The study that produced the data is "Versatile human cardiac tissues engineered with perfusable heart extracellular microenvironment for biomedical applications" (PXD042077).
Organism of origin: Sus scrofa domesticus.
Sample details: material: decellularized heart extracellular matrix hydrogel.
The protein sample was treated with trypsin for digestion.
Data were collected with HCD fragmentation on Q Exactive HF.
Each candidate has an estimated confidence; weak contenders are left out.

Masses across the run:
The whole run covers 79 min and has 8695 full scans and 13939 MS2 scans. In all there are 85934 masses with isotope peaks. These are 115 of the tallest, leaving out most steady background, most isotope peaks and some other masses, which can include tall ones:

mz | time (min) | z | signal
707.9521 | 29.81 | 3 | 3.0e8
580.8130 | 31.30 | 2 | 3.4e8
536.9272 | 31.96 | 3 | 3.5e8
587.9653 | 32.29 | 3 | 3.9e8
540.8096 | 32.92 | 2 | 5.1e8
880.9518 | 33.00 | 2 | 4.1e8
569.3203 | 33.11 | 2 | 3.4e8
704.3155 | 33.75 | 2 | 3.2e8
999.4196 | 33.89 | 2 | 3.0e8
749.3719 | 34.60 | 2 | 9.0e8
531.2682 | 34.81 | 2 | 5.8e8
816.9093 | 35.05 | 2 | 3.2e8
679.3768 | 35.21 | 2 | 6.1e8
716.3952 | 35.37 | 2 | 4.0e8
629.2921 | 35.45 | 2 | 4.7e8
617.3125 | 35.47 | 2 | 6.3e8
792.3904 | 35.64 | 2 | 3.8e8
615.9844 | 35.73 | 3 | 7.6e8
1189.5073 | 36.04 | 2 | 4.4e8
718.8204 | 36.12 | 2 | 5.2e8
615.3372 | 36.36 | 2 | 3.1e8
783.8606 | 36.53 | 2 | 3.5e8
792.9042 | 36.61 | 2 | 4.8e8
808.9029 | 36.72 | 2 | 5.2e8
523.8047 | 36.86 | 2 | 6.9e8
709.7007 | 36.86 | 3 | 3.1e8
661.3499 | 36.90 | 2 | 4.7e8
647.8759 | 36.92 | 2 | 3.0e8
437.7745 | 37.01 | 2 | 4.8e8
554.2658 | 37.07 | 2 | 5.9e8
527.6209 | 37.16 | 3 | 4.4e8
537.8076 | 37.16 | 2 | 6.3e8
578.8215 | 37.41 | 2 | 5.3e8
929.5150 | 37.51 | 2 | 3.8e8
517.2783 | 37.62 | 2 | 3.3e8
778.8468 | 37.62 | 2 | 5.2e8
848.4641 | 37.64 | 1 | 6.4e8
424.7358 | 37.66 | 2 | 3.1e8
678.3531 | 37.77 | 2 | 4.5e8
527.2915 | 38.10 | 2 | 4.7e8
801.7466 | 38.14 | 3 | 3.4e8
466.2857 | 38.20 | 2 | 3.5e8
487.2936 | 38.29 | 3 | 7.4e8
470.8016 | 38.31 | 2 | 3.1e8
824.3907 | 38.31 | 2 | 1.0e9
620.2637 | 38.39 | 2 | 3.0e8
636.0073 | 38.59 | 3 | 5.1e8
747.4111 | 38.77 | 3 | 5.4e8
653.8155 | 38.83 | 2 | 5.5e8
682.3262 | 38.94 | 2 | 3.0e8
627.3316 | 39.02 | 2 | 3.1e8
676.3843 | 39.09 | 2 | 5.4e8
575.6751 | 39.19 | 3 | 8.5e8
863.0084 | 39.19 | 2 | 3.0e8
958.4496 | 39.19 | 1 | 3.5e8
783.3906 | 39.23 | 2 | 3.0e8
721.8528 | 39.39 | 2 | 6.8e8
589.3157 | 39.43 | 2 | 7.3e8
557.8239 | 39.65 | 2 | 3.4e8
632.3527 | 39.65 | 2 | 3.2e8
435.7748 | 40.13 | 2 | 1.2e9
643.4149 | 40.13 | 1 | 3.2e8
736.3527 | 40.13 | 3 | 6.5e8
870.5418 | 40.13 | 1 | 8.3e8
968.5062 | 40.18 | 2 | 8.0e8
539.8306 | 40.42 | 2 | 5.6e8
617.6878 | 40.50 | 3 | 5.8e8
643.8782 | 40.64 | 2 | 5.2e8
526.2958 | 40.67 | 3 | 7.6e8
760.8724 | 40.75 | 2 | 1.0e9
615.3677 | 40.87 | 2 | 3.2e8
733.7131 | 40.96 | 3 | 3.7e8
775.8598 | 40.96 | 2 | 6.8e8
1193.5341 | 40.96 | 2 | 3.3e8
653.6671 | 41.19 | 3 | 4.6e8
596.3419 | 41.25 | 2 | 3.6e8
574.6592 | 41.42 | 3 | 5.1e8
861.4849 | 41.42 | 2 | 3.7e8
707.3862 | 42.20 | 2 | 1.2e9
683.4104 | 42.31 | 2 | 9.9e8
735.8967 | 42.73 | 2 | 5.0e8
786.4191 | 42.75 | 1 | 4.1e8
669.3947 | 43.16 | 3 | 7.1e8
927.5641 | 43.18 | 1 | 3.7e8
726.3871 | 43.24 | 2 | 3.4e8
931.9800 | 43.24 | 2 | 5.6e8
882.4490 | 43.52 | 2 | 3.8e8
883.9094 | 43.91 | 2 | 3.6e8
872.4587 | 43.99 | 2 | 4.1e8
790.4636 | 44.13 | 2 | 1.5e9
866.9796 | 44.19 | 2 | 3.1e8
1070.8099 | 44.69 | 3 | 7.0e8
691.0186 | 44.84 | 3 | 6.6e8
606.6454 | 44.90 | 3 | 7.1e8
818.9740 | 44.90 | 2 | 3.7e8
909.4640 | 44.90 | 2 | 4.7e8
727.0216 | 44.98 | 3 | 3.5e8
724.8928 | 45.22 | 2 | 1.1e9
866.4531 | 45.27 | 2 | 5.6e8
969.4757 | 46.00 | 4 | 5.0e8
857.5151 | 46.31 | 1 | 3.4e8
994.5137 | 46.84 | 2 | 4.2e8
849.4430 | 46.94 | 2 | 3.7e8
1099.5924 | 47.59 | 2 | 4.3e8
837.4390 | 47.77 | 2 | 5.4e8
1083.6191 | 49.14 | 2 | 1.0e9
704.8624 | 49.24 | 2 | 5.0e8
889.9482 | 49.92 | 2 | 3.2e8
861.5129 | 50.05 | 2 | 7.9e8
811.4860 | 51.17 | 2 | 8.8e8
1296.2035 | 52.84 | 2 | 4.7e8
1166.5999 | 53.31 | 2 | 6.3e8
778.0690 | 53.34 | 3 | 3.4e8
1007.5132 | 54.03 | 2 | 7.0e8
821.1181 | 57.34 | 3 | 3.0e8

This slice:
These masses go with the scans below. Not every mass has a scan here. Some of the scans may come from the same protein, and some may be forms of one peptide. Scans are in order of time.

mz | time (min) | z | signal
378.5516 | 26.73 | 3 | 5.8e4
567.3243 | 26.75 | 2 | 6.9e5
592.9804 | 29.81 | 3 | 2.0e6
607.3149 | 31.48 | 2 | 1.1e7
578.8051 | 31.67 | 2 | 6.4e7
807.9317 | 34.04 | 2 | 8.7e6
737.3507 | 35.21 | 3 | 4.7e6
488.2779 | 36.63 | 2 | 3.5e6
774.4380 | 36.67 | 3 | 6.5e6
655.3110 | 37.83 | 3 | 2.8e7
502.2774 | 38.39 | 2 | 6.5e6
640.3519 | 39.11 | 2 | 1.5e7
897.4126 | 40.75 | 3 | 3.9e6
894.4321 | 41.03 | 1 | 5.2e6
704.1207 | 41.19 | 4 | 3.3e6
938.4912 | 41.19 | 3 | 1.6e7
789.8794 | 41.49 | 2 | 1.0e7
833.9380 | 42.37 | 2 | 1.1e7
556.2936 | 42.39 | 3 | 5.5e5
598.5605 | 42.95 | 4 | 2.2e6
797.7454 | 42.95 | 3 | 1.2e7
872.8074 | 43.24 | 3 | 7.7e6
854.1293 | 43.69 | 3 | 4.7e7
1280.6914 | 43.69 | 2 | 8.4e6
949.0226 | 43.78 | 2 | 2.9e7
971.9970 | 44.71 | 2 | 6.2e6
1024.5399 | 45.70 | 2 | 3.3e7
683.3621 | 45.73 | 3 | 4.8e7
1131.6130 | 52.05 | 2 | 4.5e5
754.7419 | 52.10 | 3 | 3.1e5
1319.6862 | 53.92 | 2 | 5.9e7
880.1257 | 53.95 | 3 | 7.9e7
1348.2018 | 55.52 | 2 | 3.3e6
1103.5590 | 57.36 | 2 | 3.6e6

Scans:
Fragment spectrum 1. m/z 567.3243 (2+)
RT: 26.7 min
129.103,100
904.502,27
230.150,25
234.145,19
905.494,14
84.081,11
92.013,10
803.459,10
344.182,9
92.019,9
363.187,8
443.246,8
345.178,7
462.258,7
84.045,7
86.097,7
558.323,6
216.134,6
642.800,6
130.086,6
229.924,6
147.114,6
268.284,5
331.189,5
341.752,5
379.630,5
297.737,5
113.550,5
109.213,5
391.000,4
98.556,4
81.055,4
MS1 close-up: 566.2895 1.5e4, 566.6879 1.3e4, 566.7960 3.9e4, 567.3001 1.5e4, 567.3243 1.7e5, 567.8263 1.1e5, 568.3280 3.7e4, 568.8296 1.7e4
Top hit: TKTEIVVESK
Assignment confidence: high
Peak annotations:
y1-18	129.103
y8	904.502
b2	230.150
y2	234.145
immonium K-17	84.081
y7	803.459
int(TEI)	344.182
y3	363.187
y3-18	345.178
y4	462.258
immonium E-18	84.045
immonium L/I	86.097
precursor-18^2	558.323
y2-18	216.134
y1-17	130.086
y1	147.114

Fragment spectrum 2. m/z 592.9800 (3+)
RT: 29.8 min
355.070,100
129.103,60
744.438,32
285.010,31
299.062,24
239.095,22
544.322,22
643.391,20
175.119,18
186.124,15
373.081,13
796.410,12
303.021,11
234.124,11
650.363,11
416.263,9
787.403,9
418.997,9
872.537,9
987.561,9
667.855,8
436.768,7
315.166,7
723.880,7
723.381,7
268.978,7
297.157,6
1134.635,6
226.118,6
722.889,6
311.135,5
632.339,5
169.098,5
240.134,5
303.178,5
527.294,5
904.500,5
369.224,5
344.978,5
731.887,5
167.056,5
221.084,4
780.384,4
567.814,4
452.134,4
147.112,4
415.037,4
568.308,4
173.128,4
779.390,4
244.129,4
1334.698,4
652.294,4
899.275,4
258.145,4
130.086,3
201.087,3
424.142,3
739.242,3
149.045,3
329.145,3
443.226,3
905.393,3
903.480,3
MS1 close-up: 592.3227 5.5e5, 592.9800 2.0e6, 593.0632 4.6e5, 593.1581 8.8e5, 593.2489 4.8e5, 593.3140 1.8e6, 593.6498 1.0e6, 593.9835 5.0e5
Top hit: GKEQAEFDKTVQLQR
Assignment confidence: high
Peak annotations:
y6	744.438
y4	544.322
y5	643.391
y1	175.119
b2	186.124
y13^2	796.410
y3	416.263
y13-18^2	787.403
y7	872.537
y8	987.561
y11^2	667.855
y7^2	436.768
b3	315.166
y12-17^2+i	723.880
y12-17^2	723.381
b3-18	297.157
y9	1134.635
y12-18^2	722.889
int(EQA-18)	311.135
y10^2	632.339
b2-17	169.098
y2	303.178
y4-17	527.294
y12^2	731.887
y9^2	567.814
y11	1334.698
int(EQA)	329.145
b4	443.226
b8	905.393

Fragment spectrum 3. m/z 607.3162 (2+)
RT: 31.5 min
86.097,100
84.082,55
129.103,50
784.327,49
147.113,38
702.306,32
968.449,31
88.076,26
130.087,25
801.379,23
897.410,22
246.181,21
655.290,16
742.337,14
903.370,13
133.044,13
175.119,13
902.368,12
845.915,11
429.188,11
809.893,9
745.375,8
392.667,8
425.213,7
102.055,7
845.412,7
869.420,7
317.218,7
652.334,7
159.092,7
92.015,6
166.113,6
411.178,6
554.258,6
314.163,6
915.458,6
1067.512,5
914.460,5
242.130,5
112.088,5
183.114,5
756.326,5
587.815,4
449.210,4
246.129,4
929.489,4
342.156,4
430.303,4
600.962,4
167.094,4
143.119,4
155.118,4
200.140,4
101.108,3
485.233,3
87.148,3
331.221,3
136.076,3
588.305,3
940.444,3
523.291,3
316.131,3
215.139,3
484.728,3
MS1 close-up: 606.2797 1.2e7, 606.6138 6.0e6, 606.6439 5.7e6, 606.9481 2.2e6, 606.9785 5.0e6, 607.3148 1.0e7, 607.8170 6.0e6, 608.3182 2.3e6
Top hit: [Carbamidomethyl]-HFSPEEIAVK
Assignment confidence: very low
Could also be: H[Carbamidomethyl]FSPEEIAVK (very low)
These differ only in where the modification sits.
Peak annotations (top candidate):
immonium L/I	86.097
immonium K-17	84.082
y1-18	129.103
b6	784.327
y1	147.113
b8	968.449
y1-17	130.087
b7	897.410
y2	246.181
b5	655.290
b3	429.188
b6^2	392.667
immonium E	102.055
a7	869.420
y3	317.218
b3-18	411.178
a2	314.163
b9	1067.512
b7^2	449.210
b2	342.156
y4	430.303
a1	167.094
immonium K	101.108
b8^2+i	485.233
b8^2	484.728

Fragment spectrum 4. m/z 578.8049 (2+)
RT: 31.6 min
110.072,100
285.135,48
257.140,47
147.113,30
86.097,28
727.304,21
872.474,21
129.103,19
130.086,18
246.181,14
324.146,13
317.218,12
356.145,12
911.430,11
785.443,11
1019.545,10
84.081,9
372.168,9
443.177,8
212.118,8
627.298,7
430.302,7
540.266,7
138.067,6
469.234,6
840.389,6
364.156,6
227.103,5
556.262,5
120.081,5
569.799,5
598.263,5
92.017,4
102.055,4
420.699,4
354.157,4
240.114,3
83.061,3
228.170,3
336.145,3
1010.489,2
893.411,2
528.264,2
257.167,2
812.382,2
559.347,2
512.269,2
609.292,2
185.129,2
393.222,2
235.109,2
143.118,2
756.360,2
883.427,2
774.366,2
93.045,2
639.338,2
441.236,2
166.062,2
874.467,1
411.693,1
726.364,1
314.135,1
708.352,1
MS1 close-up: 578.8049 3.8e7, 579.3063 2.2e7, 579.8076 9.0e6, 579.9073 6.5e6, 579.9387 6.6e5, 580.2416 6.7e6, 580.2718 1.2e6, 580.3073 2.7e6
Top hit: HFSPEEIAVK
Assignment confidence: high
Peak annotations:
immonium H	110.072
b2	285.135
a2	257.140
y1	147.113
immonium L/I	86.097
b6	727.304
y8	872.474
y1-18	129.103
y1-17	130.086
y2	246.181
y3	317.218
int(PEE)	356.145
b8	911.430
y7	785.443
y9	1019.545
immonium K-17	84.081
b3	372.168
int(SPEE)	443.177
y4	430.302
int(PEEIA)	540.266
int(PEEI)	469.234
b7	840.389
b6^2	364.156
int(PE)	227.103
immonium F	120.081
precursor-18^2	569.799
b5	598.263
immonium E	102.055
b7^2	420.699
b3-18	354.157
y2-18	228.170
b9	1010.489
b8-18	893.411
y5	559.347
int(IA)	185.129
y7^2	393.222
int(FS)	235.109
a8	883.427
int(PEEIAV)	639.338
b7-18^2	411.693
int(SPE)	314.135

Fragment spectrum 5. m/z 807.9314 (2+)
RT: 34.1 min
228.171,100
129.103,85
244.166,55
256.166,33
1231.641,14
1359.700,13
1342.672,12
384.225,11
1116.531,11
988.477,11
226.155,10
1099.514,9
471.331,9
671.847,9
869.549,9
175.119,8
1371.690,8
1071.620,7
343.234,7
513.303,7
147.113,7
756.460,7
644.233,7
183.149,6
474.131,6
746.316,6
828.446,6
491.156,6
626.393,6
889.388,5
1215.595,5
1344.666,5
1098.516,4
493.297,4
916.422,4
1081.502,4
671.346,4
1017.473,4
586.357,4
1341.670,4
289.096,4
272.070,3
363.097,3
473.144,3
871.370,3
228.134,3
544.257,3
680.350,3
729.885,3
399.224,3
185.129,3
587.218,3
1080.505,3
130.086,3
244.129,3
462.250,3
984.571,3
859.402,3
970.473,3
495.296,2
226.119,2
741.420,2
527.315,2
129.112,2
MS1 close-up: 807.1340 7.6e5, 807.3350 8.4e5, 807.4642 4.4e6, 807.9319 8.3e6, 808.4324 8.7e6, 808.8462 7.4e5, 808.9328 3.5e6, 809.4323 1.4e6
Top hit: [Carbamidomethyl]-VVQC[Carbamidomethyl]SDLGLDKVPK
Assignment confidence: medium
Peak annotations:
a2	228.171
a1	129.103
y2	244.166
b2	256.166
y11	1231.641
y12	1359.700
y12-17	1342.672
b3	384.225
y2-18	226.155
y4	471.331
y12-17^2	671.847
y8	869.549
b12	1371.690
y10	1071.620
y3	343.234
y1	147.113
y7	756.460
b6	746.316
int(QC[Carbamidomethyl]SD)	491.156
b8	916.422
y12-18^2	671.346
y5	586.357
y12-18	1341.670
int(QC[Carbamidomethyl])	289.096
int(C[Carbamidomethyl]SD)	363.097
int(VQ)	228.134
b4	544.257
y12^2	680.350
y13^2	729.885
int(DLGL)	399.224
y1-17	130.086
int(DK)	244.129
y9	984.571
b7	859.402

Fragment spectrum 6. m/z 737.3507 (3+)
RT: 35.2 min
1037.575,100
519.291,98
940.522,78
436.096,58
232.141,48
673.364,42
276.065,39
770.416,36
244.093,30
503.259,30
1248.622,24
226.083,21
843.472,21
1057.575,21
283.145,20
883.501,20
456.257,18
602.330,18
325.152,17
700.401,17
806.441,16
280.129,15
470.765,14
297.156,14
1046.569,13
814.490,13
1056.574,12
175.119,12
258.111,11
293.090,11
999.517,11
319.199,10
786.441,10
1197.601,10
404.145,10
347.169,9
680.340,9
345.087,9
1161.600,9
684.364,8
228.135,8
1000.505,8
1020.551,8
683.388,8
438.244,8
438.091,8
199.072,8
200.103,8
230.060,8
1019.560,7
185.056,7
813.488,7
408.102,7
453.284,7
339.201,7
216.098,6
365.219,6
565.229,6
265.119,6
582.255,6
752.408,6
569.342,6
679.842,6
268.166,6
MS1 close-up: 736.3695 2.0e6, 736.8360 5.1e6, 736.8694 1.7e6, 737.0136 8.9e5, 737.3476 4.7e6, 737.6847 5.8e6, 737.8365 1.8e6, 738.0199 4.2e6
Top hit: ENVQEYAQSDYLSNIHTAK
Assignment confidence: high
Peak annotations:
y7	770.416
b2	244.093
y11	1248.622
b2-18	226.083
y8	883.501
y4	456.257
b3-18	325.152
y9	1046.569
y3	319.199
y12-18^2+i	680.340
y10	1161.600
y6	683.388
y4-18	438.244
a2	216.098
b5-18	582.255
y7-18	752.408
y5	569.342
y12-18^2	679.842
Apparently also in the isolation window: C[Carbamidomethyl]DC[Carbamidomethyl]PPGLAVGVDGR [z=2] - y1 175.119, y2 232.141, b2 276.065, y3 347.169, b3 436.096, y5 503.259, y6 602.330, y7 673.364, y9 843.472, y10 940.522, y11 1037.575, y12 1197.601

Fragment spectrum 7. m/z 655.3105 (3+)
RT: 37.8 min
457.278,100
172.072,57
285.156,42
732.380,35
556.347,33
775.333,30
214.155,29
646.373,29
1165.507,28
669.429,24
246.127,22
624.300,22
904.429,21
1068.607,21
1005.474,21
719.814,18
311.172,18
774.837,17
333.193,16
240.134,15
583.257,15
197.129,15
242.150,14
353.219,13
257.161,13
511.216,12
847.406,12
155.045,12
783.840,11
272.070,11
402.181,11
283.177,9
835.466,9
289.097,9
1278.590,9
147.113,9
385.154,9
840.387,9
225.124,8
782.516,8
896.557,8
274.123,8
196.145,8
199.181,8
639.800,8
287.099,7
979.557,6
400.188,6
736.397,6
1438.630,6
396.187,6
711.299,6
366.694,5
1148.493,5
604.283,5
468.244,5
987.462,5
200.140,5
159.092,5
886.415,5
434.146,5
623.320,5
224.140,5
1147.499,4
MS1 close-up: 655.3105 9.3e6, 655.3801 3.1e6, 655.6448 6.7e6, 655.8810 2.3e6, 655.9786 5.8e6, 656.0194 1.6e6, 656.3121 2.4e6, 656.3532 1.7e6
Top hit: unidentified
Several fragments fit a peptide of similar m/z: QIGDNLIVPGGVK [z=2] - y1 147.113, b2 242.150, y5 457.278, y6 556.347, y7 669.429, y8 782.516, y9 896.557, y11 1068.607

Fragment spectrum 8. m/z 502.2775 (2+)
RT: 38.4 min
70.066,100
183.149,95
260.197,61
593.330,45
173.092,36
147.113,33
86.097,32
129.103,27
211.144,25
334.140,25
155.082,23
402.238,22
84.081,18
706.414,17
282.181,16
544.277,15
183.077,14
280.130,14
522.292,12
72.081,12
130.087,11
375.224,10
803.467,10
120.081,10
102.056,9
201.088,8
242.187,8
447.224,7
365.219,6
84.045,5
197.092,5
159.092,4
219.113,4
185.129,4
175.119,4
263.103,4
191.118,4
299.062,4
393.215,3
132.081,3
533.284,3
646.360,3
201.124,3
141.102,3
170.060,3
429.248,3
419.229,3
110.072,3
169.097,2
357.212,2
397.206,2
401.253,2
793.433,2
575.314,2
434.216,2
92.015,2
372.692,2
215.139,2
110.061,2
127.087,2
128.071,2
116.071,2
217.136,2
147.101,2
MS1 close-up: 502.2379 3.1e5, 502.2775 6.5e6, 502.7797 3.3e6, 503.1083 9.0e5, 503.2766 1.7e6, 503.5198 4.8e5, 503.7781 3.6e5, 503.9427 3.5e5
Top hit: EAPIAFDLK
Assignment confidence: high
Peak annotations:
immonium P	70.066
int(PI-28)	183.149
y2	260.197
y5	593.330
a2	173.092
y1	147.113
immonium L/I	86.097
y1-18	129.103
int(PI)	211.144
int(AFD)	334.140
y7^2	402.238
immonium K-17	84.081
y6	706.414
int(API)	282.181
int(PIAFD)	544.277
b2-18	183.077
b3-18	280.130
y4	522.292
y1-17	130.087
y3	375.224
y7	803.467
immonium F	120.081
a1	102.056
b2	201.088
y2-18	242.187
int(IAFD)	447.224
immonium E-18	84.045
int(AF)	219.113
int(IA)	185.129
int(FD)	263.103
int(AF-28)	191.118
b4-18	393.215
int(AP-28)	141.102
int(PIAF)	429.248
int(AP)	169.097
y3-18	357.212
y5-18	575.314

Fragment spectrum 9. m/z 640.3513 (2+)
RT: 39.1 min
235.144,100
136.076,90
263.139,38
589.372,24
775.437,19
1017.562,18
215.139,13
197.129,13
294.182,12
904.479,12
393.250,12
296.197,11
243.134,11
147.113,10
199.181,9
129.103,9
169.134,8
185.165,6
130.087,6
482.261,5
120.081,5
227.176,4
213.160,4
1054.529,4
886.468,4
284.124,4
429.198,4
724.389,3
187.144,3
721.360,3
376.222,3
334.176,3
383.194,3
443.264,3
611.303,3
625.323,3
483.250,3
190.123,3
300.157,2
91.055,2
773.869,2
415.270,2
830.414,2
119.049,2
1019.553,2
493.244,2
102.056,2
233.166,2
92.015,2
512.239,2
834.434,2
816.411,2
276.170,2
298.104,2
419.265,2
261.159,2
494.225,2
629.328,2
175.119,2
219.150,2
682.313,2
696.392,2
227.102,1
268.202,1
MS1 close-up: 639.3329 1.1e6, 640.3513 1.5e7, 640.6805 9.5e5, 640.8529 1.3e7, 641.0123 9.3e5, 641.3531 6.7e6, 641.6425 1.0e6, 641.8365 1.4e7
Top hit: YVLEGEPVVFK
Assignment confidence: high
Peak annotations:
a2	235.144
immonium Y	136.076
b2	263.139
y5	589.372
y7	775.437
y9	1017.562
int(LE-28)	215.139
int(PV)	197.129
y2	294.182
y8	904.479
y3	393.250
int(PVV)	296.197
int(LE)	243.134
y1	147.113
y1-18	129.103
int(PV-28)	169.134
int(VL-28)	185.165
y1-17	130.087
immonium F	120.081
int(VL)	213.160
y8-18	886.468
int(GEP)	284.124
int(LEGE)	429.198
b3	376.222
int(GEPV)	383.194
int(PVVF)	443.264
int(LEG)	300.157
immonium E	102.056
y2-18	276.170
int(EP)	227.102

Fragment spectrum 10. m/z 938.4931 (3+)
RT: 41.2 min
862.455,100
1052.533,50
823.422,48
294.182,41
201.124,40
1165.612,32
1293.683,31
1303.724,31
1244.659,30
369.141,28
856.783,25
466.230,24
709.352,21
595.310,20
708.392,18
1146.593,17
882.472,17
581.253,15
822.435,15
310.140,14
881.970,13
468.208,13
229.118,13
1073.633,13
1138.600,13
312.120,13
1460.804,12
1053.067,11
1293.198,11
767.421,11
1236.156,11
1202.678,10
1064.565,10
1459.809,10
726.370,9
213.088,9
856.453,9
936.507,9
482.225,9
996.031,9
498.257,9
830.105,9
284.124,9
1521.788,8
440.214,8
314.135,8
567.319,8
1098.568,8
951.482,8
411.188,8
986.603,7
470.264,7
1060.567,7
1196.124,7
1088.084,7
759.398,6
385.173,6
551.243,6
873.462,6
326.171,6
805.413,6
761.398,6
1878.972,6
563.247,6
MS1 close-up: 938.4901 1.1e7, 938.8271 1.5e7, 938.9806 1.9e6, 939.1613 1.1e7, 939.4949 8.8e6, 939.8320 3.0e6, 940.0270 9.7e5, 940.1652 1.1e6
Top hit: DLPPDTALLDLQNNKITEIKDGDFK
Assignment confidence: high
Peak annotations:
y23^3	862.455
y9	1052.533
b8	823.422
y2	294.182
a2	201.124
y10	1165.612
y11	1293.683
y22^2	1244.659
y4	466.230
y6	709.352
int(PPDTAL)	595.310
b11-18	1146.593
y15^2+i	882.472
y5	581.253
y7	822.435
int(PPD)	310.140
y15^2	881.970
b2	229.118
y20^2	1138.600
b19^2	1053.067
y23^2	1293.198
y22-17^2	1236.156
int(PD)	213.088
b9	936.507
int(PPDTA)	482.225
y17^2	996.031
int(PDTAL)	498.257
y22^3	830.105
y13	1521.788
int(PDT)	314.135
y8	951.482
int(PPDT)	411.188
int(LDLQ)	470.264
y21^2	1196.124
y19^2	1088.084
int(PDTA)	385.173
y15-17^2	873.462
b3	326.171
b8-18	805.413
y13^2	761.398
y5-18	563.247

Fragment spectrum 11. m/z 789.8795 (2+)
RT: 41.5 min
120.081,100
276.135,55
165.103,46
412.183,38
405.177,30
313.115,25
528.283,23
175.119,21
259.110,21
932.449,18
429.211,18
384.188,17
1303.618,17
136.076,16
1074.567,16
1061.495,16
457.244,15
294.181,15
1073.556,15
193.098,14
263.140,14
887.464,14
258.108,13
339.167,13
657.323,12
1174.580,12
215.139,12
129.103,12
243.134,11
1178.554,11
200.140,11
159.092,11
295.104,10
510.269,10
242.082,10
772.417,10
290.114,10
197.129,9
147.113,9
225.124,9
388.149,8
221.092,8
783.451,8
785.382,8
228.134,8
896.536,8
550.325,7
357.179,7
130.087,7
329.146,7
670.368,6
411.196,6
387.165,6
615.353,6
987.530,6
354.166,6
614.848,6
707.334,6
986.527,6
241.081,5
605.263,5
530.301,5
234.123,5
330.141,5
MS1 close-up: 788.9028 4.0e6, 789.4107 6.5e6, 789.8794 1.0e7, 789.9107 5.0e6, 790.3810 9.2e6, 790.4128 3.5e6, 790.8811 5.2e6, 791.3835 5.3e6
Top hit: FQELEFQEAYFK
Assignment confidence: high
Peak annotations:
immonium F	120.081
b2	276.135
b3	405.177
y4	528.283
b2-17	259.110
y7	932.449
y6-18^2	384.188
y10	1303.618
immonium Y	136.076
y8	1061.495
y3	457.244
y2	294.181
int(QE)	258.108
y5	657.323
y9	1174.580
int(EL-28)	215.139
y1-18	129.103
int(EL)	243.134
y4-18	510.269
y1	147.113
int(EL-18)	225.124
b3-17	388.149
y6	785.382
y1-17	130.087
int(QEA)	329.146
b3-18	387.165
y11-18^2	707.334

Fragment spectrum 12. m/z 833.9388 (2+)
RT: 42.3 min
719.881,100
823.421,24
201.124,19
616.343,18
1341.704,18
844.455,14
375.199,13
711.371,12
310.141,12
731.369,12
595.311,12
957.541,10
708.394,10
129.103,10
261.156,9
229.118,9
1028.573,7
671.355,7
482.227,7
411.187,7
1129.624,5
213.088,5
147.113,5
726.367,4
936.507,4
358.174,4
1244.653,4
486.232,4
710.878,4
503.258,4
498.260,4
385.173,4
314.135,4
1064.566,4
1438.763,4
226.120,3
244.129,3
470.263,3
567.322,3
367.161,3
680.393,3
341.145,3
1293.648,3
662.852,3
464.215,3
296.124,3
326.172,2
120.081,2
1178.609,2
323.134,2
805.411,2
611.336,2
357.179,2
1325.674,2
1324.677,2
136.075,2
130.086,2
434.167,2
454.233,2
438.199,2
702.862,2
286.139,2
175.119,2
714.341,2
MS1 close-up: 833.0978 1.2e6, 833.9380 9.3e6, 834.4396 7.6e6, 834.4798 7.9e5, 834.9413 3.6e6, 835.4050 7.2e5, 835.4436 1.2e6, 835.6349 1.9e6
Compared with scan 10, this peptide measures about 1146.59 Da lighter. Shared peaks include that scan's b2, b3, b8 and b9. Shifted by that mass, divided by the ion's charge: scan 10's y13 to 375.199 (y3 here), y22^2 to 671.355 (y12^2 here).
Top hit: DLPPDTALLDLQNNK
Assignment confidence: high
Peak annotations:
y13^2	719.881
b8	823.421
a2	201.124
y5	616.343
y12	1341.704
y7	844.455
y3	375.199
y13-17^2	711.371
int(PPD)	310.141
y6	731.369
int(PPDTAL)	595.311
y8	957.541
y1-18	129.103
y2	261.156
b2	229.118
y9	1028.573
y12^2	671.355
int(PPDTA)	482.227
int(PPDT)	411.187
y10	1129.624
int(PD)	213.088
y1	147.113
b9	936.507
y3-17	358.174
y11	1244.653
y4-17	486.232
y13-18^2	710.878
y4	503.258
int(PDTAL)	498.260
int(PDTA)	385.173
int(PDT)	314.135
y13	1438.763
y2-17	244.129
y8-18^2	470.263
int(PDT-18)	296.124
b3	326.172
b8-18	805.411
int(DLQ)	357.179
y12-17+i	1325.674
y12-17	1324.677
y1-17	130.086
y6-17	714.341

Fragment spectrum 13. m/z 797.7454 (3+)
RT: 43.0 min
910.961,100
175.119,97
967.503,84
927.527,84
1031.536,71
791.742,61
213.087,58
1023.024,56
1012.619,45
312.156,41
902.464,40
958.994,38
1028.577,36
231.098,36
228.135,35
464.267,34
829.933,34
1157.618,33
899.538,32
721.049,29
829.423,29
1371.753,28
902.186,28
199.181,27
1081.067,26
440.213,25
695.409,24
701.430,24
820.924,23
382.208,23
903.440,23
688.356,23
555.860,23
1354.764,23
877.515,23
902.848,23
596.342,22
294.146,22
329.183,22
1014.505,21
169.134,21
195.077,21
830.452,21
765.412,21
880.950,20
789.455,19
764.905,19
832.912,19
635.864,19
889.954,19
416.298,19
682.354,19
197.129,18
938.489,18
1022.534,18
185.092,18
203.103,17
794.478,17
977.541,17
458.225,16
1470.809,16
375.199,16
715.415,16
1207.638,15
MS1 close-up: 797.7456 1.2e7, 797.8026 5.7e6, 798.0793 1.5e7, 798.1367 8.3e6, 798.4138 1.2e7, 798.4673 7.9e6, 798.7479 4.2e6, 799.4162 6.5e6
Top hit: ETVQLYEEEVRELEEALRR
Assignment confidence: fairly high
Peak annotations:
y14^2	910.961
y1	175.119
y15^2	967.503
y16^2	1031.536
precursor-18^3	791.742
b2-18	213.087
y16-17^2	1023.024
b3-18	312.156
y15-17^2	958.994
b2	231.098
int(VQ)	228.135
y17^3	721.049
y13^2	829.423
y17^2	1081.067
b4-18	440.213
y13-17^2	820.924
int(TVQ)	329.183
y12^2+i	765.412
y12^2	764.905
y10^2	635.864
y16-18^2	1022.534
a2	203.103
b4	458.225
Apparently also in the isolation window: LLPVGQTIVVTIETPEGIDIKR [z=3] - y3 416.298, y6 701.430, y8 927.527, y9 1028.577, y10 1157.618, y12 1371.753, y13 1470.809

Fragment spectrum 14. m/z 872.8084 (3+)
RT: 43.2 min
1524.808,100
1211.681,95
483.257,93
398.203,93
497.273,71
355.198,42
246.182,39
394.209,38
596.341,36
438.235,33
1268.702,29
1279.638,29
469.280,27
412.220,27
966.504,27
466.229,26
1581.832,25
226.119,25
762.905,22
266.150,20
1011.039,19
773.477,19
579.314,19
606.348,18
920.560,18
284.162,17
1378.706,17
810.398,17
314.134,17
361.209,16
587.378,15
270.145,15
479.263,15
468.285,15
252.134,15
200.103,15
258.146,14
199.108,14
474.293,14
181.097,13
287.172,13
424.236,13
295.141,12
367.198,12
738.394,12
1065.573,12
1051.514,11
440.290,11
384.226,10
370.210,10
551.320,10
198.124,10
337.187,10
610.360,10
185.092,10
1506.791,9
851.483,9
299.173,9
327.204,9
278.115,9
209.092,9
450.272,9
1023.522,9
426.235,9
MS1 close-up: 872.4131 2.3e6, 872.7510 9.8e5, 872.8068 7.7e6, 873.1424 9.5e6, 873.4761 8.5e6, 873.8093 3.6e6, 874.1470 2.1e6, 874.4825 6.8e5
Top hit: [Carbamidomethyl]-APSVALPTAQVPTDPGHFSVLLDVK
Assignment confidence: low
Peak annotations:
y14	1524.808
y11	1211.681
b5	483.257
int(PTAQ)	398.203
int(PTAQV)	497.273
int(PSVA)	355.198
y2	246.182
b4-18	394.209
b6	596.341
b4	412.220
b2	226.119
y14^2	762.905
int(PSV-18)	266.150
y19^2	1011.039
y7	773.477
y11^2	606.348
int(PSV)	284.162
int(PTD)	314.134
y3	361.209
y5	587.378
int(PTA)	270.145
int(PSVAL)	468.285
int(PTA-18)	252.134
int(AQ)	200.103
int(SVA)	258.146
int(PT)	199.108
y4	474.293
int(PT-18)	181.097
b3-18	295.141
a4	384.226
a2	198.124
int(PS)	185.092
y14-18	1506.791
int(AQV)	299.173
int(QVPT)	426.235

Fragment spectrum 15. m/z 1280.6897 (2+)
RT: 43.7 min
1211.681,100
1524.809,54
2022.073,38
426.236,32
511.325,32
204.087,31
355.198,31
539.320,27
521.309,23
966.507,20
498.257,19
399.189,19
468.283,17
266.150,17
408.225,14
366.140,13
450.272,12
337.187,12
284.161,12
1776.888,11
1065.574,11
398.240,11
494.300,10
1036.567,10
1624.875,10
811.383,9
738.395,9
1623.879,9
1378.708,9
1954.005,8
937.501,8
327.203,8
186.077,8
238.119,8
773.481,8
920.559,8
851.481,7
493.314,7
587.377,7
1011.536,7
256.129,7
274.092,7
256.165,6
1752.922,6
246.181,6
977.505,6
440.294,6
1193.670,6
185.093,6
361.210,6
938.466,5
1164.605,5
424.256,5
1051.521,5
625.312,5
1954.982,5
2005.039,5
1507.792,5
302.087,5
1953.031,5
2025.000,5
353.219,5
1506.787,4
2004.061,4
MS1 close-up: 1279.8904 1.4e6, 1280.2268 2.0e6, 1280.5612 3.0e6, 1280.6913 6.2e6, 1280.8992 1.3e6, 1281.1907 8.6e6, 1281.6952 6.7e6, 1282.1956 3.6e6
Top hit: APSVALPTAQ[Deamidated]VPTDPGHFSVLLDVK
Assignment confidence: high
Peak annotations:
y11	1211.681
y14	1524.809
y19	2022.073
b5	426.236
a6	511.325
b4	355.198
b6	539.320
b6-18	521.309
int(PTAQ[Deamidated]V)	498.257
int(PTAQ[Deamidated])	399.189
int(PSVAL)	468.283
int(PSV-18)	266.150
b5-18	408.225
b4-18	337.187
int(PSV)	284.161
a5	398.240
b11	1036.567
y15+i	1624.875
y15	1623.879
b10	937.501
a4	327.203
b3-18	238.119
y7	773.481
y8	920.559
y5	587.377
y19^2	1011.536
b3	256.129
y16	1752.922
y2	246.181
y11-18	1193.670
int(PS)	185.093
y3	361.210
int(PGHFSV)	625.312
y19-17	2005.039
y14-17	1507.792
y14-18	1506.787
y19-18	2004.061

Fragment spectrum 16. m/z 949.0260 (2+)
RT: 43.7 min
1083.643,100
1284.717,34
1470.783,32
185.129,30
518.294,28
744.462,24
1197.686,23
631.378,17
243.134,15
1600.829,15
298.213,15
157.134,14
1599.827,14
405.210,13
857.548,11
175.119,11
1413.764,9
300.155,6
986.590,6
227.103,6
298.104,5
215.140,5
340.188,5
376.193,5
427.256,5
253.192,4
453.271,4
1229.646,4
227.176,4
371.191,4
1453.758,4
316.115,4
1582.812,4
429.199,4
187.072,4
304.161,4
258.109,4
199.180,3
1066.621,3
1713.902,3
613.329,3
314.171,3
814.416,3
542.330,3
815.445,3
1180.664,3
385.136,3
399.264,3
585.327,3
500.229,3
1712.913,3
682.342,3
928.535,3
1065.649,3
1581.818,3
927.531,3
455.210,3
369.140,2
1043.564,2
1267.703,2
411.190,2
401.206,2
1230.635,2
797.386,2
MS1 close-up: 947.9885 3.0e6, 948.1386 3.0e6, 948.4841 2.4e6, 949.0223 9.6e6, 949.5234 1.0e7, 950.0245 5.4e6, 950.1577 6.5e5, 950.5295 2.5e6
Top hit: ALLEGESNPEILILTER
Assignment confidence: fairly high
Peak annotations:
y9	1083.643
y11	1284.717
y13	1470.783
b2	185.129
y4	518.294
y6	744.462
y10	1197.686
y5	631.378
int(LE)	243.134
y14+i	1600.829
b3	298.213
a2	157.134
y14	1599.827
y3	405.210
y7	857.548
y1	175.119
y12	1413.764
int(LEG)	300.155
y8	986.590
int(PE)	227.103
int(EGE-18)	298.104
int(LT)	215.140
int(PEI)	340.188
b4	427.256
int(PEIL)	453.271
int(LL)	227.176
y13-17	1453.758
int(EGE)	316.115
y14-17	1582.812
int(LEGE)	429.199
int(EG)	187.072
y2	304.161
int(LL-28)	199.180
y9-17	1066.621
y15+i	1713.902
y9^2	542.330
y10-17	1180.664
a4	399.264
y15	1712.913
b7-18	682.342
y14-18	1581.818
y11-17	1267.703

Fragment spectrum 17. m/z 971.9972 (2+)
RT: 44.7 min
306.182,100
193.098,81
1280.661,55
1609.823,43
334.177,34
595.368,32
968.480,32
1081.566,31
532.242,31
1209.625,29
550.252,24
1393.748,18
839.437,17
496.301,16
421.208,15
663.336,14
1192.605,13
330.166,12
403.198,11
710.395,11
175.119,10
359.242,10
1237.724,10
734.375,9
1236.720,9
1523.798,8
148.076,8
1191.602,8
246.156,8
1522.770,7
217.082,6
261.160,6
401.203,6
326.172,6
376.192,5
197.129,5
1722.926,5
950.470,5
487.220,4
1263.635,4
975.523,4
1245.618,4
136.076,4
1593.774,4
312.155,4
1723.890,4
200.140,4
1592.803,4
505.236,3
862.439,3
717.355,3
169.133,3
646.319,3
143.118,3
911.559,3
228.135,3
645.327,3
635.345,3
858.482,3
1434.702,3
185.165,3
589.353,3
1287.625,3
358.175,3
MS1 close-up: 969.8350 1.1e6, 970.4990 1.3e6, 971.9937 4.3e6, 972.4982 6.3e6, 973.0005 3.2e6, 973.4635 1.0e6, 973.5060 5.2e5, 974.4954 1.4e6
Top hit: unidentified

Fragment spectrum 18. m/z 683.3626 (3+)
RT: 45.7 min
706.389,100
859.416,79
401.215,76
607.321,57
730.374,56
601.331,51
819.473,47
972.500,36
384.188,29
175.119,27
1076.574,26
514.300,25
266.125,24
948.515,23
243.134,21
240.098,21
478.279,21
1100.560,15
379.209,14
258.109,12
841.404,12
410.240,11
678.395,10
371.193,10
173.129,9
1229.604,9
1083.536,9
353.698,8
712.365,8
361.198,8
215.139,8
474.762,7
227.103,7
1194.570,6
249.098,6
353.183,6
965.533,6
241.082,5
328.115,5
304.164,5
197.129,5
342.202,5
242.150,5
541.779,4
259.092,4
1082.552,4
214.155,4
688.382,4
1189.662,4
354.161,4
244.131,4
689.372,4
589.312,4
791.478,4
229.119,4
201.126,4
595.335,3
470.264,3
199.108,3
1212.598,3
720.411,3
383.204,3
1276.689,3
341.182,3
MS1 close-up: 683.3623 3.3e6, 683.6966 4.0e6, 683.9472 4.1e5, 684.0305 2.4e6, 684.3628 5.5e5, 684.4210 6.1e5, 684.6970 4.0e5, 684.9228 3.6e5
Top hit: HQLVEVIEQLEESLPER
Assignment confidence: high
Peak annotations:
b6	706.389
y7	859.416
y3	401.215
b5	607.321
y6	730.374
y5	601.331
b7	819.473
y8	972.500
y3-17	384.188
y1	175.119
b9	1076.574
y4	514.300
b2	266.125
b8	948.515
int(IE)	243.134
int(EQ-18)	240.098
b4	478.279
y9	1100.560
b3	379.209
int(EQ)	258.109
y7-18	841.404
b7^2	410.240
a6	678.395
int(IEQ)	371.193
y10	1229.604
y9-17	1083.536
b6^2	353.698
y6-18	712.365
b3-18	361.198
int(IE-28)	215.139
b8^2	474.762
int(PE)	227.103
b2-17	249.098
int(IEQ-18)	353.183
int(EE-18)	241.082
y2	304.164
int(LVE)	342.202
int(QL)	242.150
y9-18^2	541.779
int(EE)	259.092
y9-18	1082.552
int(QL-28)	214.155
b6-18	688.382
b10	1189.662
b5-18	589.312
a7	791.478
int(VE)	229.119
b10^2	595.335
int(QLVE)	470.264
int(PE-28)	199.108
y3-18	383.204

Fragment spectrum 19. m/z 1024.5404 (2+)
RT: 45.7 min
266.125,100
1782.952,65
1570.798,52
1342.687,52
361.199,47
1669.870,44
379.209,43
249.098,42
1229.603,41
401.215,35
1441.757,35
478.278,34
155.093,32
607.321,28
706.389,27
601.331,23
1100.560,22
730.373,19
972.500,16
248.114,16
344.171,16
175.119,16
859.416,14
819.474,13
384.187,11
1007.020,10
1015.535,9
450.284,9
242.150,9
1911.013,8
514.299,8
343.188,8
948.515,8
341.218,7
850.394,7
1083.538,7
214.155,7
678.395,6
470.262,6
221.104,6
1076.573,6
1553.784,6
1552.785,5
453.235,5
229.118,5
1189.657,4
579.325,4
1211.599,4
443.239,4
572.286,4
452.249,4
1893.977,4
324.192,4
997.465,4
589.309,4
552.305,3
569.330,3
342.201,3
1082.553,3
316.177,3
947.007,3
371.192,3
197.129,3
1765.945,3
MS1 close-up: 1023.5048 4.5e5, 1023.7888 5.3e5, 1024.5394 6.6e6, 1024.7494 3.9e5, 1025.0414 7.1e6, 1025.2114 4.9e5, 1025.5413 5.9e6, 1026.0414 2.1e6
The same neutral mass as scan 18, in a different charge state and at about the same time. The peaks in common include scan 18's y3, y4, y5, y6, y7, y8, y9 and y10.
Top hit: HQLVEVIEQLEESLPER
Assignment confidence: high
Peak annotations:
b2	266.125
y15	1782.952
y13	1570.798
y11	1342.687
b3-18	361.199
y14	1669.870
b3	379.209
b2-17	249.098
y10	1229.603
y3	401.215
y12	1441.757
b4	478.278
b5	607.321
b6	706.389
y5	601.331
y9	1100.560
y6	730.373
y8	972.500
b2-18	248.114
y1	175.119
y7	859.416
b7	819.474
y3-17	384.187
precursor-18^2	1015.535
a4	450.284
int(QL)	242.150
y16	1911.013
y4	514.299
b8	948.515
int(QLV)	341.218
y9-17	1083.538
int(QL-28)	214.155
a6	678.395
int(QLVE)	470.262
b9	1076.573
y13-17	1553.784
y13-18	1552.785
int(VE)	229.118
b10	1189.657
a5	579.325
y10-18	1211.599
y16-17	1893.977
int(LVE-18)	324.192
b5-18	589.309
int(LVE)	342.201
y9-18	1082.553
y16-18^2	947.007
int(IEQ)	371.192

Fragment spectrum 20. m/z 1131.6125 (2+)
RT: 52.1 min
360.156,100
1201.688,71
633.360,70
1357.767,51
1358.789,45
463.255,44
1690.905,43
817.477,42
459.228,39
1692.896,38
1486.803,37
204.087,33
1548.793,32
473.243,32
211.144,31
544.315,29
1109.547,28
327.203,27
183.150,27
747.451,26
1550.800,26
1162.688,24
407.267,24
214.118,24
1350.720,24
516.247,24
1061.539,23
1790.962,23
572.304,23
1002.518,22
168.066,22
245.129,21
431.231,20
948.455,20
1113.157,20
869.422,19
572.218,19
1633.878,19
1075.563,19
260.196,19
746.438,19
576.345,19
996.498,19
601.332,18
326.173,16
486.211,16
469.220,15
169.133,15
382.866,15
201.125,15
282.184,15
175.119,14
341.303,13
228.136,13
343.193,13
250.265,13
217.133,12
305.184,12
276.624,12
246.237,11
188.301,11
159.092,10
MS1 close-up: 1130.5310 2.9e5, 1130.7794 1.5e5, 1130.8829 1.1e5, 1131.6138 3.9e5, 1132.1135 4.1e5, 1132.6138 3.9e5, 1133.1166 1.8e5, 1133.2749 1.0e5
Top hit: IPFDVGFEGVGEVVALGLSASAK
Assignment confidence: high
Peak annotations:
int(PFD)	360.156
y13	1201.688
y7	633.360
y15	1357.767
y5	463.255
y18	1690.905
y9	817.477
int(PFDV)	459.228
y16	1486.803
b4	473.243
b2	211.144
a5	544.315
a2	183.150
int(GVG)	214.118
int(PFDVG)	516.247
b10	1061.539
b5	572.304
y17	1633.878
y8	746.438
y6	576.345
y13^2	601.332
y2-17	201.125
y3	305.184

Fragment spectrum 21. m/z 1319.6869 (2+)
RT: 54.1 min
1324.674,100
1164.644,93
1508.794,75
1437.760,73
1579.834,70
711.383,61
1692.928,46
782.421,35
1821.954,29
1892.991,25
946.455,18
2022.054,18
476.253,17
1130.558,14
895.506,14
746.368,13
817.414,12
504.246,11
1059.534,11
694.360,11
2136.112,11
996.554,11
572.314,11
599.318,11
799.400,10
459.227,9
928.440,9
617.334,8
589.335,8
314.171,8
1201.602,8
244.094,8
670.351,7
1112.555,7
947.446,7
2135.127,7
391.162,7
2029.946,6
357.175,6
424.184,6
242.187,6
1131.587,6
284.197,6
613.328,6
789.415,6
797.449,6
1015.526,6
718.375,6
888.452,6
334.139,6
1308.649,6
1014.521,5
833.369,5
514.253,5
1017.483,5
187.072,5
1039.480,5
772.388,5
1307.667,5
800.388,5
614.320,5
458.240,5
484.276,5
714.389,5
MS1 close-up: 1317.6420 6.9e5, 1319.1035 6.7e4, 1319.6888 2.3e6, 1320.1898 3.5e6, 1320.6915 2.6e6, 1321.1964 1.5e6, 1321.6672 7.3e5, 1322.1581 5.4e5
Top hit: FGEGLLEAELAALC[Carbamidomethyl]PATLAPYYLR
Assignment confidence: high
Peak annotations:
y11	1324.674
y10	1164.644
y13	1508.794
y12	1437.760
y14	1579.834
y5	711.383
y15	1692.928
y6	782.421
y16	1821.954
y17	1892.991
b9	946.455
y18	2022.054
a5	476.253
y7	895.506
b7	746.368
b8	817.414
b5	504.246
b10	1059.534
y5-17	694.360
y8	996.554
b6-18	599.318
b8-18	799.400
b9-18	928.440
b6	617.334
a6	589.335
int(LEA)	314.171
b12	1201.602
int(GEG)	244.094
b11-18	1112.555
y19	2135.127
b4	391.162
int(GEGL)	357.175
int(GLL)	284.197
a8	789.415
a7	718.375
b3	334.139
int(GE)	187.072

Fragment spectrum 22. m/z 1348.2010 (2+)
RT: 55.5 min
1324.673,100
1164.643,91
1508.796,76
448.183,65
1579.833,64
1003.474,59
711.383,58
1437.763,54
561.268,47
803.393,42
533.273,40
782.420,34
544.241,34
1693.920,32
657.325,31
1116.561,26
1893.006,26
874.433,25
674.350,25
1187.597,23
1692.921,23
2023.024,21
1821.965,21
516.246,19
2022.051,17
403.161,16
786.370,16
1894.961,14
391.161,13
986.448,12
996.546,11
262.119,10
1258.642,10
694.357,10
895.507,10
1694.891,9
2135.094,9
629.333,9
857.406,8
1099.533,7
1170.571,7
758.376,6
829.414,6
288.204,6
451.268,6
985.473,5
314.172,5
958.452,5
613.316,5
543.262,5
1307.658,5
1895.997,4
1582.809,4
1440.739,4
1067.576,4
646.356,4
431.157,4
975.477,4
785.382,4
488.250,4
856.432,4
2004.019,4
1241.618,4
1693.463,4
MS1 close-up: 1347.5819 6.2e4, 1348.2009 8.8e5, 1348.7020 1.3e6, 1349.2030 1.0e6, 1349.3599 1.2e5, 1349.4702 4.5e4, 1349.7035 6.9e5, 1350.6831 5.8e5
Top hit: not identified

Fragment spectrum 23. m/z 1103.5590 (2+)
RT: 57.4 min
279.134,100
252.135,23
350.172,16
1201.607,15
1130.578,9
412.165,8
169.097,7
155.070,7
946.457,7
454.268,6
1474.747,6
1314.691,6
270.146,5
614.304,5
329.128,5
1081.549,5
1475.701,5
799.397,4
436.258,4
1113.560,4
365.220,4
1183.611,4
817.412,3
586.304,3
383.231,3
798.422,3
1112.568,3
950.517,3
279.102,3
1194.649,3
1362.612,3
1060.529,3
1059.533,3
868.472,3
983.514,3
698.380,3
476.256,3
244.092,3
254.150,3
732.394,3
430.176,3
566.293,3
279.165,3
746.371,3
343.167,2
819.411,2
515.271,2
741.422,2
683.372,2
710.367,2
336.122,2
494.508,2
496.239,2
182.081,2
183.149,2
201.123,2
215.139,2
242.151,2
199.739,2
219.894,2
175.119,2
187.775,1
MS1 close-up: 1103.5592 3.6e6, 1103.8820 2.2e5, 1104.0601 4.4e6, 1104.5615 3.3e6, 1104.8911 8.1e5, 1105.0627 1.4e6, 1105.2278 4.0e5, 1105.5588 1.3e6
Relative to scan 21, this peptide measures about 432.26 Da lighter. Shared peaks include that scan's b7, b8, b9, b10 and b12. Shifted by that mass: that scan's y5 to 279.134 (y2 here), y6 to 350.172 (y3 here), y10 to 732.394 (y7 here).
Top hit: FGEGLLEAELAALC[Carbamidomethyl]PATLAPY
Assignment confidence: high
Peak annotations:
y2	279.134
int(PAT-18)	252.135
y3	350.172
b12	1201.607
b11	1130.578
int(PA)	169.097
b9	946.457
int(PATLA)	454.268
b14	1474.747
b13	1314.691
int(PAT)	270.146
int(C[Carbamidomethyl]PA)	329.128
b8-18	799.397
b12-18	1183.611
b8	817.412
int(PATL)	383.231
b11-18	1112.568
b10+i	1060.529
b10	1059.533
int(GEG)	244.092
y7	732.394
int(C[Carbamidomethyl]PAT)	430.176
b7	746.371
y1	182.081
int(TL)	215.139

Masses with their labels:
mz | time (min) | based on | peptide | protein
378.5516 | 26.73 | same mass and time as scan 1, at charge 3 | TKTEIVVESK | IF rod domain-containing protein (A0A8D1IC22)
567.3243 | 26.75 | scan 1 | TKTEIVVESK | IF rod domain-containing protein (A0A8D1IC22)
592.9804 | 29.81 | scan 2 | GKEQAEFDKTVQLQR | IF rod domain-containing protein (A0A8D1IC22)
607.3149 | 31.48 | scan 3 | [Carbamidomethyl]-HFSPEEIAVK (only a guess) | HSPB6, if the peptide is right
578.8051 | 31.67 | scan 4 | HFSPEEIAVK | HSPB6
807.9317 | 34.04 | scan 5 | [Carbamidomethyl]-VVQC[Carbamidomethyl]SDLGLDKVPK (uncertain) | DCN, if the peptide is right
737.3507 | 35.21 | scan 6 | ENVQEYAQSDYLSNIHTAK | Ig-like domain-containing protein (A0A8D1FYE2)
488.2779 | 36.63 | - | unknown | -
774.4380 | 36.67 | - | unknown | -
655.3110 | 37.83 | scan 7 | unknown | -
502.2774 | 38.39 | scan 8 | EAPIAFDLK | Ig-like domain-containing protein (A0A8D1FYE2)
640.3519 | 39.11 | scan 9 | YVLEGEPVVFK | Ig-like domain-containing protein (A0A8D1FYE2)
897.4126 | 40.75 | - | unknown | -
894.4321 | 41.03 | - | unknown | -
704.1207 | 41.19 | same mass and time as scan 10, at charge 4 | DLPPDTALLDLQNNKITEIKDGDFK | DCN
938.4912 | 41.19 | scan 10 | DLPPDTALLDLQNNKITEIKDGDFK | DCN
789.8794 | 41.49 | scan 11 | FQELEFQEAYFK | Ig-like domain-containing protein (A0A8D1FYE2)
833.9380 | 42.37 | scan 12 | DLPPDTALLDLQNNK | DCN
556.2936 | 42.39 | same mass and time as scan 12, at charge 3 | DLPPDTALLDLQNNK | DCN
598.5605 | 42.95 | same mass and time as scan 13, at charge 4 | ETVQLYEEEVRELEEALRR | IF rod domain-containing protein (A0A8D1IC22)
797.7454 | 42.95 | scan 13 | ETVQLYEEEVRELEEALRR | IF rod domain-containing protein (A0A8D1IC22)
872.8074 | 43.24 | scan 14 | [Carbamidomethyl]-APSVALPTAQVPTDPGHFSVLLDVK (uncertain) | HSPB6, if the peptide is right
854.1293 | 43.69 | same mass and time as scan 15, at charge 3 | APSVALPTAQ[Deamidated]VPTDPGHFSVLLDVK | HSPB6
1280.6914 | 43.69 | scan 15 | APSVALPTAQ[Deamidated]VPTDPGHFSVLLDVK | HSPB6
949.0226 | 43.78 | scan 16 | ALLEGESNPEILILTER | IF rod domain-containing protein (A0A8D1IC22)
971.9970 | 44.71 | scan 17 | unknown | -
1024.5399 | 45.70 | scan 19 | HQLVEVIEQLEESLPER | IF rod domain-containing protein (A0A8D1IC22)
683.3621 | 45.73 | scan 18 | HQLVEVIEQLEESLPER | IF rod domain-containing protein (A0A8D1IC22)
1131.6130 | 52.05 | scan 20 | IPFDVGFEGVGEVVALGLSASAK | PTGR3
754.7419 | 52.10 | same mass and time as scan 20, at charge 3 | IPFDVGFEGVGEVVALGLSASAK | PTGR3
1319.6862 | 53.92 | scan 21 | FGEGLLEAELAALC[Carbamidomethyl]PATLAPYYLR | HSPB6
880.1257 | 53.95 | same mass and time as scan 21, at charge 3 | FGEGLLEAELAALC[Carbamidomethyl]PATLAPYYLR | HSPB6
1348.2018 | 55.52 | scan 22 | unknown | -
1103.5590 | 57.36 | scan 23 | FGEGLLEAELAALC[Carbamidomethyl]PATLAPY | HSPB6

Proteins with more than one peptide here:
- Scans 1, 2, 13, 16, 18 and 19: 5 peptides of IF rod domain-containing protein (A0A8D1IC22). These scans cover residues 197-215, 313-329, 672-681, 938-954 and 1516-1530 of its 1561 residues.
- Scans 4, 15, 21 and 23: 4 peptides of Heat shock protein beta-6 (HSPB6, A0A4X1TIY7). These scans cover residues 33-91 of its 163 residues. Scans 3 and 14 may belong here too.
- Scans 6, 8, 9 and 11: 4 peptides of Ig-like domain-containing protein (A0A8D1FYE2). These scans cover residues 3495-3505, 4389-4407, 4551-4559 and 4572-4583 of its 5582 residues.
- Scans 10 and 12: 2 peptides of Decorin (DCN, Q9XSD9). These scans cover residues 79-103 of its 360 residues. Scan 5 may belong here too.